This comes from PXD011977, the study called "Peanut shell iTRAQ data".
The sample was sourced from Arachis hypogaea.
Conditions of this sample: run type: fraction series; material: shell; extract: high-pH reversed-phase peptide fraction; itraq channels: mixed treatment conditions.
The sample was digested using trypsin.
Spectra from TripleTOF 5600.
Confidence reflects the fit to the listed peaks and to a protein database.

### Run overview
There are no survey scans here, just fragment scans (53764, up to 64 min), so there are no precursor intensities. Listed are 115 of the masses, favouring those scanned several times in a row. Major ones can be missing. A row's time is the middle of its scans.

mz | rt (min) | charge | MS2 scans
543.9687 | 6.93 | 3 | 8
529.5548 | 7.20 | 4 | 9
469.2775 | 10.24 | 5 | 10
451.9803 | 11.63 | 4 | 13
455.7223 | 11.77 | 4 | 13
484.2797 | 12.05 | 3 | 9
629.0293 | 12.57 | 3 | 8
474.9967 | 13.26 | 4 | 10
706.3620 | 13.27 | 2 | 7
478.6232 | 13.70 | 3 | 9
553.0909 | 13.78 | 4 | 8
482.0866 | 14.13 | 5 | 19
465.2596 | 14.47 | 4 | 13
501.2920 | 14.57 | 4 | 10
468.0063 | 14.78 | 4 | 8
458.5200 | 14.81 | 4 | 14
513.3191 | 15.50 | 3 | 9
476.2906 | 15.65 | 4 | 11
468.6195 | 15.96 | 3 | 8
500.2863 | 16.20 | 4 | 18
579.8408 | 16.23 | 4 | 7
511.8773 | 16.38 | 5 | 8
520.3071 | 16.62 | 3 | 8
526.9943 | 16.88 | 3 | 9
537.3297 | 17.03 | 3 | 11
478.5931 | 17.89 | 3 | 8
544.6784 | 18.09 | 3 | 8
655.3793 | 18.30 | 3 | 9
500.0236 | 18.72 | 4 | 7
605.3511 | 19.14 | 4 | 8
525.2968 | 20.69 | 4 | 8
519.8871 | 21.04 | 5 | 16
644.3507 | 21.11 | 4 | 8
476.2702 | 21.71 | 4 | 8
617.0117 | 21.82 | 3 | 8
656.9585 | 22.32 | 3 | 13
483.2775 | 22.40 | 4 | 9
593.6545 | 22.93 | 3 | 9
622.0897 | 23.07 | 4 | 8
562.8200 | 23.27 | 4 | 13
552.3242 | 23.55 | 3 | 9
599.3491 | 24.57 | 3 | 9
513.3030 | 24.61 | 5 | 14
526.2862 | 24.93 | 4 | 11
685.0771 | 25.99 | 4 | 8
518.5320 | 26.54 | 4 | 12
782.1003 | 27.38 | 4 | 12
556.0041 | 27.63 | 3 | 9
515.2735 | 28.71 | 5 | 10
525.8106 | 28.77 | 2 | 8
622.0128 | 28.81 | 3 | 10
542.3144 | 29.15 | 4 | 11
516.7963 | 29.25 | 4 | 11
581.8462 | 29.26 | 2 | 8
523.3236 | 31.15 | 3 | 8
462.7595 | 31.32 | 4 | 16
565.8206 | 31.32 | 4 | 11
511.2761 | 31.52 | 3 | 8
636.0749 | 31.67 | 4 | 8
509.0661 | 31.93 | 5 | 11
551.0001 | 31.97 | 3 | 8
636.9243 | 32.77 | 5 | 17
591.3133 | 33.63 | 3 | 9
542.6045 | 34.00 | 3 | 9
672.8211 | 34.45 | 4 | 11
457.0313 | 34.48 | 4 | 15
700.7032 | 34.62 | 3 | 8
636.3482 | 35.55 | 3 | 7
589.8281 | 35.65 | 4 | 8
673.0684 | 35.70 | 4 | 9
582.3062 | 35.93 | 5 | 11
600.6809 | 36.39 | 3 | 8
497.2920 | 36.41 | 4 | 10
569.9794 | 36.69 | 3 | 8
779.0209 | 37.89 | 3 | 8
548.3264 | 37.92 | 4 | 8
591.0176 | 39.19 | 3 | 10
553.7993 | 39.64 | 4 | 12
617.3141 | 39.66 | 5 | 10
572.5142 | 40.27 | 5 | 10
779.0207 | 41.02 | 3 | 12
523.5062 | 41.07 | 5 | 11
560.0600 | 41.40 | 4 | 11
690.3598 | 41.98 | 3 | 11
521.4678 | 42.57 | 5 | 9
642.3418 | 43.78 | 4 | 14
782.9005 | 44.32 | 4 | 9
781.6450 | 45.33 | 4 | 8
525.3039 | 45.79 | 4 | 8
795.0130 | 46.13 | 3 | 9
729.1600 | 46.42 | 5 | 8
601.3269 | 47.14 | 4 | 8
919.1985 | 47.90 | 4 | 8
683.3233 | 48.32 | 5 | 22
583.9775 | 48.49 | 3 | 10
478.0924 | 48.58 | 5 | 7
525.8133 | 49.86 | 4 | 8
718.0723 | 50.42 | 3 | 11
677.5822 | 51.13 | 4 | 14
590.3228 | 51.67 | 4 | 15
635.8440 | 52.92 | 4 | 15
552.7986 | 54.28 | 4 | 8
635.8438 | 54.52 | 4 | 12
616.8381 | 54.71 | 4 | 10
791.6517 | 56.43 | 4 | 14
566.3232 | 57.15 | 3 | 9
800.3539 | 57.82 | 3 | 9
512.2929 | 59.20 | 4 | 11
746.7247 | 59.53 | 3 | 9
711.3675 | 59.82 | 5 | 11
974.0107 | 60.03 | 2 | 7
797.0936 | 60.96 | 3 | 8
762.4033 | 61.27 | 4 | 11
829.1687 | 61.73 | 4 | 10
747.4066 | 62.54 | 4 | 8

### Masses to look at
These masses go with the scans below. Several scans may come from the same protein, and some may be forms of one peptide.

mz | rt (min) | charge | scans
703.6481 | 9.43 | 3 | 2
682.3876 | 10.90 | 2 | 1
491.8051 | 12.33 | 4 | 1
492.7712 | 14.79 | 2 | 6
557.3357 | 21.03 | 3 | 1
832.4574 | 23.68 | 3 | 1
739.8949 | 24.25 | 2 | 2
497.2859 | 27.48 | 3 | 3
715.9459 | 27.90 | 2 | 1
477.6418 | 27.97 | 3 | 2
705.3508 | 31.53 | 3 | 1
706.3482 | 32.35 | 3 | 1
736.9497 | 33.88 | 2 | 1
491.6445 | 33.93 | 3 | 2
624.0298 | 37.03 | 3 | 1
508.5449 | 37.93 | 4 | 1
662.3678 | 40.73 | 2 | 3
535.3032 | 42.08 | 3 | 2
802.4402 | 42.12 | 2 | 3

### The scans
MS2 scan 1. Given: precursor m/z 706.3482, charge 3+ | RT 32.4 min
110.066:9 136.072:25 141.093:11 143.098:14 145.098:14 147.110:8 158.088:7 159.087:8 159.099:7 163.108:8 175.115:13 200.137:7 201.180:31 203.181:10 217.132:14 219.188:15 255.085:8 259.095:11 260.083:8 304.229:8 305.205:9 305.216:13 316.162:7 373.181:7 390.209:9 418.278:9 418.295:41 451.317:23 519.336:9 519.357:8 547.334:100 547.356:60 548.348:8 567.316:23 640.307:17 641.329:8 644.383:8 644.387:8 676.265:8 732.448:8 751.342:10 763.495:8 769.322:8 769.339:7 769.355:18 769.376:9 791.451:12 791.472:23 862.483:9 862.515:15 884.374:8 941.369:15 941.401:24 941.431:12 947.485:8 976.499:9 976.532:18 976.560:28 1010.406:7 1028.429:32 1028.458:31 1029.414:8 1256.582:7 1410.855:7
Potential peptides:
* (itraq8)-LEPFANLSGDESYQSR [very strong, 99%]
From: Hydroxymethylglutaryl-CoA synthase (Ahy_B05g079165, A0A444Z990)
Marked peaks: 390.209 y3, 640.307 y5, 769.355 y6, 884.374 y7, 941.401 y8, 1028.429 y9, 418.295 b1, 547.334 b2, 644.387 b3, 791.451 b4, 862.483 b5, 976.532 b6, 373.181 y3-NH3, 751.342 y6-H2O, 1010.406 y9-H2O, 519.336 a2, 316.162 int PFA

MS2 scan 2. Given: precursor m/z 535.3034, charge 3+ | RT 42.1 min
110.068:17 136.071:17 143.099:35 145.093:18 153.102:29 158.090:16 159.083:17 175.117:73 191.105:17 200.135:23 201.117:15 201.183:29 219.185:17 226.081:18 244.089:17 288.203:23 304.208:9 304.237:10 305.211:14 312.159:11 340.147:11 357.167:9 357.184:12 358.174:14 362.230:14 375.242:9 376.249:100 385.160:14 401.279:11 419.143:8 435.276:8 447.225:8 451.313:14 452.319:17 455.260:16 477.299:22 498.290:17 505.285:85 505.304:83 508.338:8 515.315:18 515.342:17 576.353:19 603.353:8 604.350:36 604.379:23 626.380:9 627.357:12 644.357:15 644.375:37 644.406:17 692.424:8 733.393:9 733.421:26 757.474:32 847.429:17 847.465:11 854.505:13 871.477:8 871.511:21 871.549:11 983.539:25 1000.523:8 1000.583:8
Potential peptides:
* (itraq8)-AEVENLENLLR [very strong, 99%]
From: Uncharacterized protein (Ahy_A06g028755, A0A445CRR2)
Marked peaks: 175.117 y1, 288.203 y2, 401.279 y3, 515.315 y4, 644.375 y5, 871.511 y7, 1000.523 y8, 376.249 b1, 505.285 b2, 604.350 b3, 733.393 b4, 847.429 b5, 158.090 y1-NH3, 498.290 y4-NH3, 627.357 y5-NH3, 477.299 a2, 576.353 a3

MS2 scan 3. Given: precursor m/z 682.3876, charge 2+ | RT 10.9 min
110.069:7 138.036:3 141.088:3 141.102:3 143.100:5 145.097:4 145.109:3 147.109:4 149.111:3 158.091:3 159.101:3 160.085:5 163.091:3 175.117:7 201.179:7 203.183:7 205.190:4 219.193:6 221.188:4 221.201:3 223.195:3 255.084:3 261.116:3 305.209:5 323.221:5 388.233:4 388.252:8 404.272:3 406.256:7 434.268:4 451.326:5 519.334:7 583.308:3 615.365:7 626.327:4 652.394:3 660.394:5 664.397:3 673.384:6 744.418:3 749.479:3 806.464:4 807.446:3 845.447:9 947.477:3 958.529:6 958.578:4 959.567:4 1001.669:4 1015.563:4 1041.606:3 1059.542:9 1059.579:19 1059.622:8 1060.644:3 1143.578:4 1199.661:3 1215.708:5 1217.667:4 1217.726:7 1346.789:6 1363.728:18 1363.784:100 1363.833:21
Potential peptides:
* (itraq8)-TITEGVAAAAR [strong, 90%]
From: Pectinesterase (Ahy_B03g065807, A0A445A2F0)
Marked peaks: 175.117 y1, 388.233 y4, 615.365 y7, 845.447 y9, 958.529 y10, 406.256 b1, 806.464 b5, 158.091 y1-NH3, 673.384 precursor-H2O(2+), 1363.784 precursor

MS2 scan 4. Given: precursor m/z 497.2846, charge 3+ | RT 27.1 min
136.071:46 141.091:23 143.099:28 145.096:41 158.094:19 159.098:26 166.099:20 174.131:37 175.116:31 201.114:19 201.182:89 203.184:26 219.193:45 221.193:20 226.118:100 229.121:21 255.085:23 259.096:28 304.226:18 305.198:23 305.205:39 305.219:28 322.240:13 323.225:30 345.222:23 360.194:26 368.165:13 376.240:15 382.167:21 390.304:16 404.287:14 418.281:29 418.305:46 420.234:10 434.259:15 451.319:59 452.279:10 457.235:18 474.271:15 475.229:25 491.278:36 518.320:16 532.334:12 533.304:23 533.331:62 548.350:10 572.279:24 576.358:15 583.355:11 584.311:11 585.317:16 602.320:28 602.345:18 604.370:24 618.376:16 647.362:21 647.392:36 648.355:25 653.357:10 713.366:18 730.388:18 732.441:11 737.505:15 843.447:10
Potential peptides:
* (itraq8)-LNN(deam)LQQELGR [moderate, 70%]
* (itraq8)-LNNLQQELGR selected as M+1 [very weak, 15%]
Deamidation and a 13C precursor both add about 1 Da.
From: NADH:flavin oxidoreductase/NADH oxidase N-terminal domain-containing protein (Ahy_Scaffold9g108598, A0A444WMX5)
Marked peaks under the best match: 175.116 y1, 345.222 y3, 474.271 y4, 602.320 y5, 730.388 y6, 843.447 y7, 418.305 b1, 532.334 b2, 647.362 b3, 158.094 y1-NH3, 457.235 y4-NH3, 229.121 y4-NH3(2+), 584.311 y5-H2O, 713.366 y6-NH3, 390.304 a1, 491.278 precursor-H2O(3+)

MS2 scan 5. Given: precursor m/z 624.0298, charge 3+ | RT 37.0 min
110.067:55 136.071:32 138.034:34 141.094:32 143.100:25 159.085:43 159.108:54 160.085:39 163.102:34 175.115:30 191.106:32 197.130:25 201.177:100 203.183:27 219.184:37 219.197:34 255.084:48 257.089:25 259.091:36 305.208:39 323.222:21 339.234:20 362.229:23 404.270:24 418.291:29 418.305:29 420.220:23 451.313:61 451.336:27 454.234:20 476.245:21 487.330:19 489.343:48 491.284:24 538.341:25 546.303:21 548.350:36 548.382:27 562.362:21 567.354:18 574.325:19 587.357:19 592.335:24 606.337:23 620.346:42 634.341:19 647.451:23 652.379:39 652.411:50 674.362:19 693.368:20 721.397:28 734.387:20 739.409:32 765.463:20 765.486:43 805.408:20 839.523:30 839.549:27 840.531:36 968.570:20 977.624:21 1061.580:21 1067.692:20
Potential peptides:
* (itraq8)-LAYLHEPGVLANLR [strong, 90%]
From: Myosin-6-like (Ahy_A02g008263, A0A445EEB5)
Marked peaks: 839.523 y8, 968.570 y9, 418.305 b1, 489.343 b2, 652.411 b3, 765.486 b4

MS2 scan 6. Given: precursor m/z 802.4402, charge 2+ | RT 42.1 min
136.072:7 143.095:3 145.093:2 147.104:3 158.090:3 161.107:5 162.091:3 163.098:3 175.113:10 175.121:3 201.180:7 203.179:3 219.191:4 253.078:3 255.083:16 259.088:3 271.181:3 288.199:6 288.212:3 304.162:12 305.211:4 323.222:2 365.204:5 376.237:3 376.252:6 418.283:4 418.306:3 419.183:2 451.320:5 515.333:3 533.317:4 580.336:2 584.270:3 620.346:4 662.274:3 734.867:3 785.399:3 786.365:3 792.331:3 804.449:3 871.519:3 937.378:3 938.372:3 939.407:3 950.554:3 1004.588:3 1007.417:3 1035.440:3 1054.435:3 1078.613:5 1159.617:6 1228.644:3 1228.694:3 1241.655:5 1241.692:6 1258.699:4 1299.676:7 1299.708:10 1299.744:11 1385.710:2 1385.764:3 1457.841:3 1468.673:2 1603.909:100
The same neutral mass as scan 2, in a different charge state and at about the same time. Shared peaks include scan 2's b1, y1 and y2.
Potential peptides:
* (itraq8)-AEVENLENLLR [strong, 90%]
From: Uncharacterized protein (Ahy_A06g028755, A0A445CRR2)
Marked peaks: 175.121 y1, 288.199 y2, 515.333 y4, 1228.644 y10, 376.252 b1, 158.090 y1-NH3, 271.181 y2-NH3, 1299.676 b9-NH3, 1603.909 precursor

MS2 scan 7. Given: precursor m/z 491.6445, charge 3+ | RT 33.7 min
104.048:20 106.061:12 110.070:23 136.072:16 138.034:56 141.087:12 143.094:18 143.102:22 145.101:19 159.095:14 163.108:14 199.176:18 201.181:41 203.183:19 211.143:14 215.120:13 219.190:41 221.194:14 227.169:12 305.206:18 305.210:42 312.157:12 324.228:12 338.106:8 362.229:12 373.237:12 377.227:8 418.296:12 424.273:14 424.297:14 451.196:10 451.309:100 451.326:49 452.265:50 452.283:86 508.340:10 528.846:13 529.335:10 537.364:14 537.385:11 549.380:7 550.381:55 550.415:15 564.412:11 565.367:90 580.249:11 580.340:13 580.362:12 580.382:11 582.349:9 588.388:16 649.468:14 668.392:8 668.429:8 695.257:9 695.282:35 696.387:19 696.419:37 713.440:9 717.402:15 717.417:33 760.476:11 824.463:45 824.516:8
Potential peptides:
* (itraq8)-FLMQVVK(itraq8) [very strong, 99%]
From: NADH:flavin oxidoreductase/NADH oxidase N-terminal domain-containing protein (Ahy_Scaffold9g108598, A0A444WMX5)
Marked peaks: 451.326 y1, 550.381 y2, 649.468 y3, 452.283 b1, 565.367 b2, 696.419 b3, 824.463 b4, 760.476 y4-NH3, 537.364 a2

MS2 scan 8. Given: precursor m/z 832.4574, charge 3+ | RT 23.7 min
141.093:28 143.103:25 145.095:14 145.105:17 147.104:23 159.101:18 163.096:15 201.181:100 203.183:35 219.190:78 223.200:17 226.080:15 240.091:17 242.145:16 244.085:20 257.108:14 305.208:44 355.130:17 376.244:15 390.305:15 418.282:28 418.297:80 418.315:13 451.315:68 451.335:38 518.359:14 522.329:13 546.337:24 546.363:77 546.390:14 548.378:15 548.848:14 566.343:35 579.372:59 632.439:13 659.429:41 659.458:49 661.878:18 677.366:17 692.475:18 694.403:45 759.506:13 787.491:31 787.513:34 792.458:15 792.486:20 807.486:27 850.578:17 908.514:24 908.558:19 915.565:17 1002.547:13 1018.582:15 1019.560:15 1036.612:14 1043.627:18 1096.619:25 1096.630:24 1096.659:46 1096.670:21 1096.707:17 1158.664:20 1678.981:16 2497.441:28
Potential peptides:
* (itraq8)-LQIQQQDSTIQTLQDK(itraq8) [very strong, 99%]
From: Kinesin motor domain-containing protein (Ahy_A03g011180, A0A445DPX7)
Marked peaks: 451.315 y1, 566.343 y2, 694.403 y3, 807.486 y4, 1036.612 y6, 418.297 b1, 546.363 b2, 659.429 b3, 787.491 b4, 915.565 b5, 1043.627 b6, 1158.664 b7, 677.366 y3-NH3, 1018.582 y6-H2O, 1019.560 y6-NH3, 390.305 a1, 518.359 a2, 759.506 a4

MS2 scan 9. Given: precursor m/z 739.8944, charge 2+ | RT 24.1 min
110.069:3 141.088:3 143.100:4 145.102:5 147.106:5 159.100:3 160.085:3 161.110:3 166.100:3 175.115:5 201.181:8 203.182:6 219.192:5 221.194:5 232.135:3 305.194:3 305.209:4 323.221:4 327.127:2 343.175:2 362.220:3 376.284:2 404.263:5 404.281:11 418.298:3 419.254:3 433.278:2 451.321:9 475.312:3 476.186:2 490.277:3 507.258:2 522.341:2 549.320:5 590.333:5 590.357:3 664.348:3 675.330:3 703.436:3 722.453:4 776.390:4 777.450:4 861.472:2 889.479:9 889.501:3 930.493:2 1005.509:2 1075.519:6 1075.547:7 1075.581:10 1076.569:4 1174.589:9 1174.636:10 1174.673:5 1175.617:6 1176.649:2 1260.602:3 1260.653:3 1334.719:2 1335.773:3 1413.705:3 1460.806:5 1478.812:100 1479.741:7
Potential peptides:
* (itraq8)-VADLTGLSGEGR [strong, 90%]
From: Acyl-[acyl-carrier-protein] desaturase (SAD1-1, E9JSA8)
Marked peaks: 675.330 y7, 776.390 y8, 889.479 y9, 1075.547 y11, 404.281 b1, 475.312 b2, 590.357 b3, 703.436 b4, 343.175 y3-H2O, 376.284 a1, 1478.812 precursor

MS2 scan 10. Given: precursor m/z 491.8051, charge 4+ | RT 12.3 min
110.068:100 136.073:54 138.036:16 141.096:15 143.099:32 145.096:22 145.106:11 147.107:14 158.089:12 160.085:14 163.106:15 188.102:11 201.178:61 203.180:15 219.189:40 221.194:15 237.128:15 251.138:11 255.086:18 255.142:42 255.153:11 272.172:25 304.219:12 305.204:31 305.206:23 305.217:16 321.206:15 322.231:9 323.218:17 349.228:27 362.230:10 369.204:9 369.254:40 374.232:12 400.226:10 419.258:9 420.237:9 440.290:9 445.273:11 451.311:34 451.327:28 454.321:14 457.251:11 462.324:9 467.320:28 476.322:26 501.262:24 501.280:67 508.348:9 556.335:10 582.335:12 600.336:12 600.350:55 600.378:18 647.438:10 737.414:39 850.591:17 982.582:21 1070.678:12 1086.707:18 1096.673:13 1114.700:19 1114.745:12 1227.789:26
Potential peptides:
* (itraq8)-K(itraq8)LTYLHVTQPR [very strong, 99%]
From: NADH:flavin oxidoreductase/NADH oxidase N-terminal domain-containing protein (Ahy_Scaffold9g108598, A0A444WMX5)
Marked peaks: 272.172 y2, 400.226 y3, 501.280 y4, 251.138 y4(2+), 600.350 y5, 737.414 y6, 369.204 y6(2+), 369.254 b1(2+), 850.591 b2, 476.322 b3(2+), 1114.700 b4, 1227.789 b5, 158.089 y1-NH3, 255.142 y2-NH3, 582.335 y5-H2O, 467.320 b3-H2O(2+), 1096.673 b4-H2O, 1086.707 a4, 110.068 immonium H, 136.073 immonium Y

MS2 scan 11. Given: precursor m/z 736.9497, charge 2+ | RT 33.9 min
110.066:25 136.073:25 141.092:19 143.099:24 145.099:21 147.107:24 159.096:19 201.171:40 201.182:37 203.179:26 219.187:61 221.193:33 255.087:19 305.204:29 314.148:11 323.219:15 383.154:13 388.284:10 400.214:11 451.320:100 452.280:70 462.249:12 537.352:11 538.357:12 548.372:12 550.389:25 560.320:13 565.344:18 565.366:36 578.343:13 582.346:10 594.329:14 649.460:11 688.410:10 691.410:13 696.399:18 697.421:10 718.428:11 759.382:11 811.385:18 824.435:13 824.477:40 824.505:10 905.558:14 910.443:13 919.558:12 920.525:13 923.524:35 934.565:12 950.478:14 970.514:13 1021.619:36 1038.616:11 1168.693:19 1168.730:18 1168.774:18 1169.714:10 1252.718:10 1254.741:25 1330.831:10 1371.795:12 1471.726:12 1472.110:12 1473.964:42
The same neutral mass as scan 7, at another charge and at about the same time. Recurring here: that scan's b1, b2, b4, y1, y2 and y3.
Potential peptides:
* (itraq8)-FLMQVVK(itraq8) [very strong, 99%]
From: NADH:flavin oxidoreductase/NADH oxidase N-terminal domain-containing protein (Ahy_Scaffold9g108598, A0A444WMX5)
Marked peaks: 451.320 y1, 550.389 y2, 649.460 y3, 1021.619 y6, 452.280 b1, 565.366 b2, 696.399 b3, 824.477 b4, 923.524 b5

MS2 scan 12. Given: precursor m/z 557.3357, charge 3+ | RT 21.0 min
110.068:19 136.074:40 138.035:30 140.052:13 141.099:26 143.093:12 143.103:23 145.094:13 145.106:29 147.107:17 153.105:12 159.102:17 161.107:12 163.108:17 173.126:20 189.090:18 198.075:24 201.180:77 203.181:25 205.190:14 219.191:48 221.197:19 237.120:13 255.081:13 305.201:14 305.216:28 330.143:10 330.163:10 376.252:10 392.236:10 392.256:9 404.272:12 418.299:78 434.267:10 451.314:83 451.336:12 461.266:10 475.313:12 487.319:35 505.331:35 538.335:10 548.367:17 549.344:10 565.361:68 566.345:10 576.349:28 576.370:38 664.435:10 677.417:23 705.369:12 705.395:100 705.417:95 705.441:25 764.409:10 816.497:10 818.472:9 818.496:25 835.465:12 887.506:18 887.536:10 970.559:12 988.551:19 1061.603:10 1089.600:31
Potential peptides:
* (itraq8)-LSAELSTVNK(itraq8) [very strong, 99%]
From: Uncharacterized protein (Ahy_A06g028755, A0A445CRR2)
Marked peaks: 451.314 y1, 565.361 y2, 664.435 y3, 418.299 b1, 505.331 b2, 576.370 b3, 705.417 b4, 818.496 b5, 487.319 b2-H2O, 887.506 b6-H2O, 988.551 b7-H2O, 548.367 a3, 677.417 a4, 305.216 cleaved tag

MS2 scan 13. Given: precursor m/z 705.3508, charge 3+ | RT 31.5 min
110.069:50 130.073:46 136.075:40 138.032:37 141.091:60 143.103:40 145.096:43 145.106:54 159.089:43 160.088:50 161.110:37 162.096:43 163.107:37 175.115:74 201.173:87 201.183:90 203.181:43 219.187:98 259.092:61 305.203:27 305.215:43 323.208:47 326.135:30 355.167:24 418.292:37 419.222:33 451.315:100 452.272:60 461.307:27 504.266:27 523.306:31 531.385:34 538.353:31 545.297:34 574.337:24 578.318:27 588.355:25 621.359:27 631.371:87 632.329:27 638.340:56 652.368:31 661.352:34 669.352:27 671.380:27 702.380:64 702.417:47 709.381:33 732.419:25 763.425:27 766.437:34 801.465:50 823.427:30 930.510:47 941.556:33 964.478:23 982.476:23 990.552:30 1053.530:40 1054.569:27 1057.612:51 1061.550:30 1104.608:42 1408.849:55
Potential peptides:
* (itraq8)-FAN(deam)AGDTAMEVAGNTAIR [very strong, 98%]
From: PPPDE domain-containing protein (Ahy_B05g073917, A0A444YXC7)
Marked peaks: 574.337 y5, 702.380 y7, 801.465 y8, 930.510 y9, 1061.550 y10, 452.272 b1, 638.340 b3, 709.381 b4, 982.476 b7, 1053.530 b8, 964.478 b7-H2O, 305.215 cleaved tag

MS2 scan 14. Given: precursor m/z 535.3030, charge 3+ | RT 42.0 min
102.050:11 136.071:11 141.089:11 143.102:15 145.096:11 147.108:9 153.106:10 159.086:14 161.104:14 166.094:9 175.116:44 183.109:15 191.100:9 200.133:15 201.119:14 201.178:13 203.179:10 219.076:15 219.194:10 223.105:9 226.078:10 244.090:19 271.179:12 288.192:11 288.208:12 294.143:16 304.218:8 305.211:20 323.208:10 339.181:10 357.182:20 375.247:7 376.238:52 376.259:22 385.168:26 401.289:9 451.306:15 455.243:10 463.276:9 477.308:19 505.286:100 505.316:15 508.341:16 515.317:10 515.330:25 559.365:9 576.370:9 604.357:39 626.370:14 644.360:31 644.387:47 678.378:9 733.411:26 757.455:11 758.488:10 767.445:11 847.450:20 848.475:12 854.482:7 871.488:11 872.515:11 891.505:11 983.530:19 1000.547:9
The same precursor as scan 2 and at about the same time. The peaks in common include that scan's b2, b3, y1, y2 and y3.
Potential peptides:
* (itraq8)-AEVENLENLLR [very strong, 99%]
From: Uncharacterized protein (Ahy_A06g028755, A0A445CRR2)
Marked peaks: 175.116 y1, 288.208 y2, 401.289 y3, 515.330 y4, 757.455 y6, 871.488 y7, 1000.547 y8, 505.286 b2, 604.357 b3, 733.411 b4, 847.450 b5, 271.179 y2-NH3, 626.370 y5-H2O, 854.482 y7-NH3, 983.530 y8-NH3, 576.370 a3, 305.211 cleaved tag

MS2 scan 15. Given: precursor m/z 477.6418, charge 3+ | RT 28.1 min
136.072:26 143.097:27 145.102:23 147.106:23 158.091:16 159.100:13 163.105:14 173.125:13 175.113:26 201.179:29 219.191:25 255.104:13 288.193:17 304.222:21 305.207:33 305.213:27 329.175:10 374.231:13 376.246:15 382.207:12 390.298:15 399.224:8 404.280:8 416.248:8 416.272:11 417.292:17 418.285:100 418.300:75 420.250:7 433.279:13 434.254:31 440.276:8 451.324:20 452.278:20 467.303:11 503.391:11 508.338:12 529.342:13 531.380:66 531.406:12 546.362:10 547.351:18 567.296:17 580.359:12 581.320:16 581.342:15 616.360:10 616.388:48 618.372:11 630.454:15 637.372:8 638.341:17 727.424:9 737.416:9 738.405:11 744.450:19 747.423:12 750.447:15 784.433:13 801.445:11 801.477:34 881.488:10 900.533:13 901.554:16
Potential peptides:
* (itraq8)-LIVGQSIQLR [very strong, 99%]
From: Uncharacterized protein (Ahy_A07g034437, A0A445CBU8)
Marked peaks: 416.272 y3, 529.342 y4, 616.388 y5, 744.450 y6, 801.445 y7, 900.533 y8, 418.300 b1, 531.380 b2, 630.454 b3, 158.091 y1-NH3, 727.424 y6-NH3, 784.433 y7-NH3, 390.298 a1, 503.391 a2, 305.213 cleaved tag

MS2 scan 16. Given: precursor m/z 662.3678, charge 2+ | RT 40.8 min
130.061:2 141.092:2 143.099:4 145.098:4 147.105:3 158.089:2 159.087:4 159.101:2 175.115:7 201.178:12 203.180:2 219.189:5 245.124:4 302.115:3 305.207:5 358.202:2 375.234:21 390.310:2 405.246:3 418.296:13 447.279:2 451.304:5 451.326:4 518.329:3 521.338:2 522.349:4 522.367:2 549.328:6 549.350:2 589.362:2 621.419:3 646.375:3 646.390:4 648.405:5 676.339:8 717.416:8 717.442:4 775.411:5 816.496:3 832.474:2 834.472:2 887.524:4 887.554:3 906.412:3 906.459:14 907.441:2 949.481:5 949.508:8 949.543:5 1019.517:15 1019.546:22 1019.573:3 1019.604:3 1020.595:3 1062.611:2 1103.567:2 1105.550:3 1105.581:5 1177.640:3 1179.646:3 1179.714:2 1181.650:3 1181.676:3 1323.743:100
Potential peptides:
* (itraq8)-LMVWDLSR [very strong, 99%]
From: Histone-binding protein RBBP4-like N-terminal domain-containing protein (Ahy_A03g010403, A0A445DM15)
Marked peaks: 375.234 y3, 676.339 y5, 775.411 y6, 906.459 y7, 418.296 b1, 549.328 b2, 648.405 b3, 834.472 b4, 949.508 b5, 1062.611 b6, 158.089 y1-NH3, 245.124 y2-NH3, 358.202 y3-NH3, 521.338 a2, 1323.743 precursor

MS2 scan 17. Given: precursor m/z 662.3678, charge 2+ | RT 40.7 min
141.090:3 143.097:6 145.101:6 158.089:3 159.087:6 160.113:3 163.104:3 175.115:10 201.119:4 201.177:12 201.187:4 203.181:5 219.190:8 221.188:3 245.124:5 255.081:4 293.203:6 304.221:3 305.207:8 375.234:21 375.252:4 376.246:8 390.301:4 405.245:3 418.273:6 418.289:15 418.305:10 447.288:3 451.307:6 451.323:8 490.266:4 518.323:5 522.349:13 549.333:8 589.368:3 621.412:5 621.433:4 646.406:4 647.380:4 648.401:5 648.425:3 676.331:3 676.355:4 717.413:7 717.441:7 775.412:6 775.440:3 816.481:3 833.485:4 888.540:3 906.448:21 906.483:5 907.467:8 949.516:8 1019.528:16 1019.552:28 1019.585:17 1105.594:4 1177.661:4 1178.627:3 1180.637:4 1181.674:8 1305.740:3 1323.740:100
The same precursor as scan 16 and at about the same time. Shared peaks include that scan's b1, b2, b3, b5, y3, y5, y6 and y7.
Potential peptides:
* (itraq8)-LMVWDLSR [very strong, 99%]
From: Histone-binding protein RBBP4-like N-terminal domain-containing protein (Ahy_A03g010403, A0A445DM15)
Marked peaks: 375.234 y3, 490.266 y4, 676.331 y5, 775.412 y6, 906.448 y7, 418.289 b1, 549.333 b2, 648.401 b3, 949.516 b5, 245.124 y2-NH3, 816.481 b4-H2O, 390.301 a1, 1323.740 precursor

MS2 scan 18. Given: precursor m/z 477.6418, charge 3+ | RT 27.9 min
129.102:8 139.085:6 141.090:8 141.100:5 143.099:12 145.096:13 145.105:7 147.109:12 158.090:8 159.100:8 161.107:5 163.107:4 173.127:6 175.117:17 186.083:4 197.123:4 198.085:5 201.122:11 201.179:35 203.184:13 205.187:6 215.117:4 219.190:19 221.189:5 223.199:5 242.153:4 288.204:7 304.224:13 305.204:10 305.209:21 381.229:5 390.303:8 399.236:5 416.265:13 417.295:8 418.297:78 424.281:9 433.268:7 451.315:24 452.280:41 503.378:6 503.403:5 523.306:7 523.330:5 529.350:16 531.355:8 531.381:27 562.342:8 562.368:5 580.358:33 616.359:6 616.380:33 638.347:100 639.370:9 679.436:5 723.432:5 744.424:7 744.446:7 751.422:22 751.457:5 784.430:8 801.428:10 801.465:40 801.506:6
The same precursor as scan 15 and at about the same time. Shared peaks include scan 15's b1, b2, y3, y4, y5 and y6.
Potential peptides:
* (itraq8)-LIVGQSIQLR [very strong, 99%]
From: Uncharacterized protein (Ahy_A07g034437, A0A445CBU8)
Marked peaks: 175.117 y1, 288.204 y2, 416.265 y3, 529.350 y4, 616.380 y5, 744.446 y6, 801.465 y7, 418.297 b1, 531.381 b2, 158.090 y1-NH3, 399.236 y3-NH3, 784.430 y7-NH3, 390.303 a1, 503.378 a2

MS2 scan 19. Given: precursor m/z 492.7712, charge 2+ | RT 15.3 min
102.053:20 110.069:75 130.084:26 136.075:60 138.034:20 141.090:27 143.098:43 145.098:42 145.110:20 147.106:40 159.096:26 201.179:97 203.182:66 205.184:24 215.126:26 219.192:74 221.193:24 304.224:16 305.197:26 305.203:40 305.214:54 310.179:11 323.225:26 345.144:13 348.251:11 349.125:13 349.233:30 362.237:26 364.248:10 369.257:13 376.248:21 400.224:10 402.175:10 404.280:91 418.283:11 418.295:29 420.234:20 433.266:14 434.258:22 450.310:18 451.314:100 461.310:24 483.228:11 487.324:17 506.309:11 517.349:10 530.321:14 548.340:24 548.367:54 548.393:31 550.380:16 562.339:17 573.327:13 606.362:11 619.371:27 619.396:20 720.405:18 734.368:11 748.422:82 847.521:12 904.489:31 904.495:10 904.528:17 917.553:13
Potential peptides: unidentified

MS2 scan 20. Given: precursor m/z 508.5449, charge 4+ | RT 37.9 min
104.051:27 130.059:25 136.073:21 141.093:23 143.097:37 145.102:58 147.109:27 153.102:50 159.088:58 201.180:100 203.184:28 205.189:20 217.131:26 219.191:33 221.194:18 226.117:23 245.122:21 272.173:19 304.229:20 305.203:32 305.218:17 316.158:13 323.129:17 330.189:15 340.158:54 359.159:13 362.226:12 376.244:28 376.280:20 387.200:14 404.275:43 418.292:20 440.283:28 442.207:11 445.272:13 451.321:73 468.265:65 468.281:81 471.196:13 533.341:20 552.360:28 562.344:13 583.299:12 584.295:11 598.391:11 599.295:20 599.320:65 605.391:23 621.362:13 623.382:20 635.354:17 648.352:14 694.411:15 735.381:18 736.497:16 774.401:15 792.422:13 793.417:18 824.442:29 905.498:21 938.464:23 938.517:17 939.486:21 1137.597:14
Potential peptides:
* (itraq8)-YMPQNPFIIATK(itraq8) [very strong, 99%]
From: Histone-binding protein RBBP4-like N-terminal domain-containing protein (Ahy_A03g010403, A0A445DM15)
Marked peaks: 451.321 y1, 552.360 y2, 736.497 y4, 468.281 b1, 599.320 b2, 824.442 b4, 938.464 b5, 605.391 y3-H2O, 440.283 a1, 104.051 immonium M, 136.073 immonium Y

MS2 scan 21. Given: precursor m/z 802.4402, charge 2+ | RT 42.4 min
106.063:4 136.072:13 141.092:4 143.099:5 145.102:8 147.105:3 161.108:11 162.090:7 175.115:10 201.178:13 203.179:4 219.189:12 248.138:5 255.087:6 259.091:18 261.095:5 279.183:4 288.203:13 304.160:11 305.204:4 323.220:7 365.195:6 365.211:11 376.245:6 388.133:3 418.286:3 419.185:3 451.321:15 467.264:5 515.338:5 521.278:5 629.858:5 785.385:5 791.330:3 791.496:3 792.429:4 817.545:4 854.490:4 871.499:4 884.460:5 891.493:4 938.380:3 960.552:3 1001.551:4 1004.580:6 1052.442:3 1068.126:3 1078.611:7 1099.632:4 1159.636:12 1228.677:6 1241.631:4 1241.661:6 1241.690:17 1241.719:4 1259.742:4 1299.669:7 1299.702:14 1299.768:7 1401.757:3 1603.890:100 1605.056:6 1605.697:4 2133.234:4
Same precursor as scan 6 and at about the same time. Recurring here: that scan's b1, y2 and y4.
Potential peptides:
* (itraq8)-AEVENLENLLR [strong, 90%]
From: Uncharacterized protein (Ahy_A06g028755, A0A445CRR2)
Marked peaks: 288.203 y2, 515.338 y4, 871.499 y7, 1099.632 y9, 1228.677 y10, 376.245 b1, 960.552 b6, 854.490 y7-NH3, 1299.669 b9-NH3

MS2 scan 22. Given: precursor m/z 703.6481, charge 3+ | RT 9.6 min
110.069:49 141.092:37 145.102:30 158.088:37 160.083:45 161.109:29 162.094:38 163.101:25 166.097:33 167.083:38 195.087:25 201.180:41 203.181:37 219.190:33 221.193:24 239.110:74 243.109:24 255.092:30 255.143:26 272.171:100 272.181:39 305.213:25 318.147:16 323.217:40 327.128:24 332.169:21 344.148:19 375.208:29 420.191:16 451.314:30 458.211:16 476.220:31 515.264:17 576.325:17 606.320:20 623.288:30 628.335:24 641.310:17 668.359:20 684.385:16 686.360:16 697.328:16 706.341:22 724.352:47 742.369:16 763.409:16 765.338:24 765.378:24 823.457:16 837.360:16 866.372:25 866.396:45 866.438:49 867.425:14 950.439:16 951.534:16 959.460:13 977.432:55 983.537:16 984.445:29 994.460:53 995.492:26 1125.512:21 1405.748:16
Potential peptides:
* HTPGTFTNQMQTSYNEPR [strong, 90%]
From: Small ribosomal subunit protein uS2 (Ahy_A10g051217, A0A445BC00)
Marked peaks: 272.171 y2, 515.264 y4, 765.338 y6, 866.396 y7, 994.460 y8, 1125.512 y9, 239.110 b2, 641.310 b6, 984.445 b9, 255.143 y2-NH3, 977.432 y8-NH3, 476.220 b5-H2O, 623.288 b6-H2O, 724.352 b7-H2O, 420.191 b8-NH3(2+), 110.069 immonium H

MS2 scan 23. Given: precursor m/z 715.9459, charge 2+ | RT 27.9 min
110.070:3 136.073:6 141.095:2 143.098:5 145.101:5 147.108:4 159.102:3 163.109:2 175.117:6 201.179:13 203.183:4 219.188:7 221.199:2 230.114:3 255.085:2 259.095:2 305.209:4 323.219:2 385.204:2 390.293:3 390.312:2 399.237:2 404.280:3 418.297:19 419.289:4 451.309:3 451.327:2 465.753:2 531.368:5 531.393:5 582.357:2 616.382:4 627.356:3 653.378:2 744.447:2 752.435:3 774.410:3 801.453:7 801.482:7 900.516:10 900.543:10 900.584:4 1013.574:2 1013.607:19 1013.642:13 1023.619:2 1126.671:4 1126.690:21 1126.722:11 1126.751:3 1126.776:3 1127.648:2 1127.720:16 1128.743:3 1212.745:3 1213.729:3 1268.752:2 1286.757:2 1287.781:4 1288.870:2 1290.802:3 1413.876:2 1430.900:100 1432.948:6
Same neutral mass as scan 15, at another charge and at about the same time. Recurring here: scan 15's b1, y5, y6, y7 and y8.
Potential peptides:
* (itraq8)-LIVGQSIQLR [very strong, 99%]
From: Uncharacterized protein (Ahy_A07g034437, A0A445CBU8)
Marked peaks: 175.117 y1, 616.382 y5, 744.447 y6, 801.453 y7, 900.516 y8, 1013.607 y9, 418.297 b1, 399.237 y3-NH3, 1126.671 b8-NH3, 1430.900 precursor, 305.209 cleaved tag

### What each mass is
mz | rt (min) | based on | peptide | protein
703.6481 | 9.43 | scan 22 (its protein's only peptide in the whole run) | HTPGTFTNQMQTSYNEPR | Small ribosomal subunit protein uS2 (A0A445BC00) (rests on one peptide)
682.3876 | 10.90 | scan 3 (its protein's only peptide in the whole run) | (itraq8)-TITEGVAAAAR | Pectinesterase (A0A445A2F0) (rests on one peptide)
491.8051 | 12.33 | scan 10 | (itraq8)-K(itraq8)LTYLHVTQPR | NADH:flavin oxidoreductase/NADH oxidase N-terminal domain-containing protein (A0A444WMX5)
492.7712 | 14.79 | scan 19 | not assigned | -
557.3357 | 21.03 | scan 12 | (itraq8)-LSAELSTVNK(itraq8) | Uncharacterized protein (A0A445CRR2)
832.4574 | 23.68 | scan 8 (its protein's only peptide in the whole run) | (itraq8)-LQIQQQDSTIQTLQDK(itraq8) | Kinesin motor domain-containing protein (A0A445DPX7) (rests on one peptide)
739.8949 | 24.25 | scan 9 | (itraq8)-VADLTGLSGEGR | SAD1-1
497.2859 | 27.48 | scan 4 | (itraq8)-LNN(deam)LQQELGR (uncertain) | NADH:flavin oxidoreductase/NADH oxidase N-terminal domain-containing protein (A0A444WMX5)
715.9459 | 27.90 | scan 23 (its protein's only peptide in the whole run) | (itraq8)-LIVGQSIQLR | Uncharacterized protein (A0A445CBU8) (rests on one peptide)
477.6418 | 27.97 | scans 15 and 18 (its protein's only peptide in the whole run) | (itraq8)-LIVGQSIQLR | Uncharacterized protein (A0A445CBU8) (rests on one peptide)
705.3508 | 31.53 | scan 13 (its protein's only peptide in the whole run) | (itraq8)-FAN(deam)AGDTAMEVAGNTAIR | PPPDE domain-containing protein (A0A444YXC7) (rests on one peptide)
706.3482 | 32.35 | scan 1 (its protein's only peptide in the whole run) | (itraq8)-LEPFANLSGDESYQSR | Hydroxymethylglutaryl-CoA synthase (A0A444Z990) (rests on one peptide)
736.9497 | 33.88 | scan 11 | (itraq8)-FLMQVVK(itraq8) | NADH:flavin oxidoreductase/NADH oxidase N-terminal domain-containing protein (A0A444WMX5)
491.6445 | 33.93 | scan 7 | (itraq8)-FLMQVVK(itraq8) | NADH:flavin oxidoreductase/NADH oxidase N-terminal domain-containing protein (A0A444WMX5)
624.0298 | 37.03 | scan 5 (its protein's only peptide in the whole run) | (itraq8)-LAYLHEPGVLANLR | Myosin-6-like (A0A445EEB5) (rests on one peptide)
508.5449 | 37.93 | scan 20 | (itraq8)-YMPQNPFIIATK(itraq8) | Histone-binding protein RBBP4-like N-terminal domain-containing protein (A0A445DM15)
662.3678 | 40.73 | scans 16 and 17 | (itraq8)-LMVWDLSR | Histone-binding protein RBBP4-like N-terminal domain-containing protein (A0A445DM15)
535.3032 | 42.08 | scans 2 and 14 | (itraq8)-AEVENLENLLR | Uncharacterized protein (A0A445CRR2)
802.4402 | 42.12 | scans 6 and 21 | (itraq8)-AEVENLENLLR | Uncharacterized protein (A0A445CRR2)

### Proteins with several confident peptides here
- Scans 2, 6, 12, 14 and 21: 2 peptides of Uncharacterized protein (Ahy_A06g028755, A0A445CRR2). These scans cover residues 274-283 and 1309-1319 of its 2067 residues.
- Scans 4, 7, 10 and 11: 3 peptides of NADH:flavin oxidoreductase/NADH oxidase N-terminal domain-containing protein (Ahy_Scaffold9g108598, A0A444WMX5). These scans cover residues 262-268 and 308-328 of its 439 residues.
- Scans 16, 17 and 20: 2 peptides of Histone-binding protein RBBP4-like N-terminal domain-containing protein (Ahy_A03g010403, A0A445DM15). These scans cover residues 133-144 and 342-349 of its 423 residues.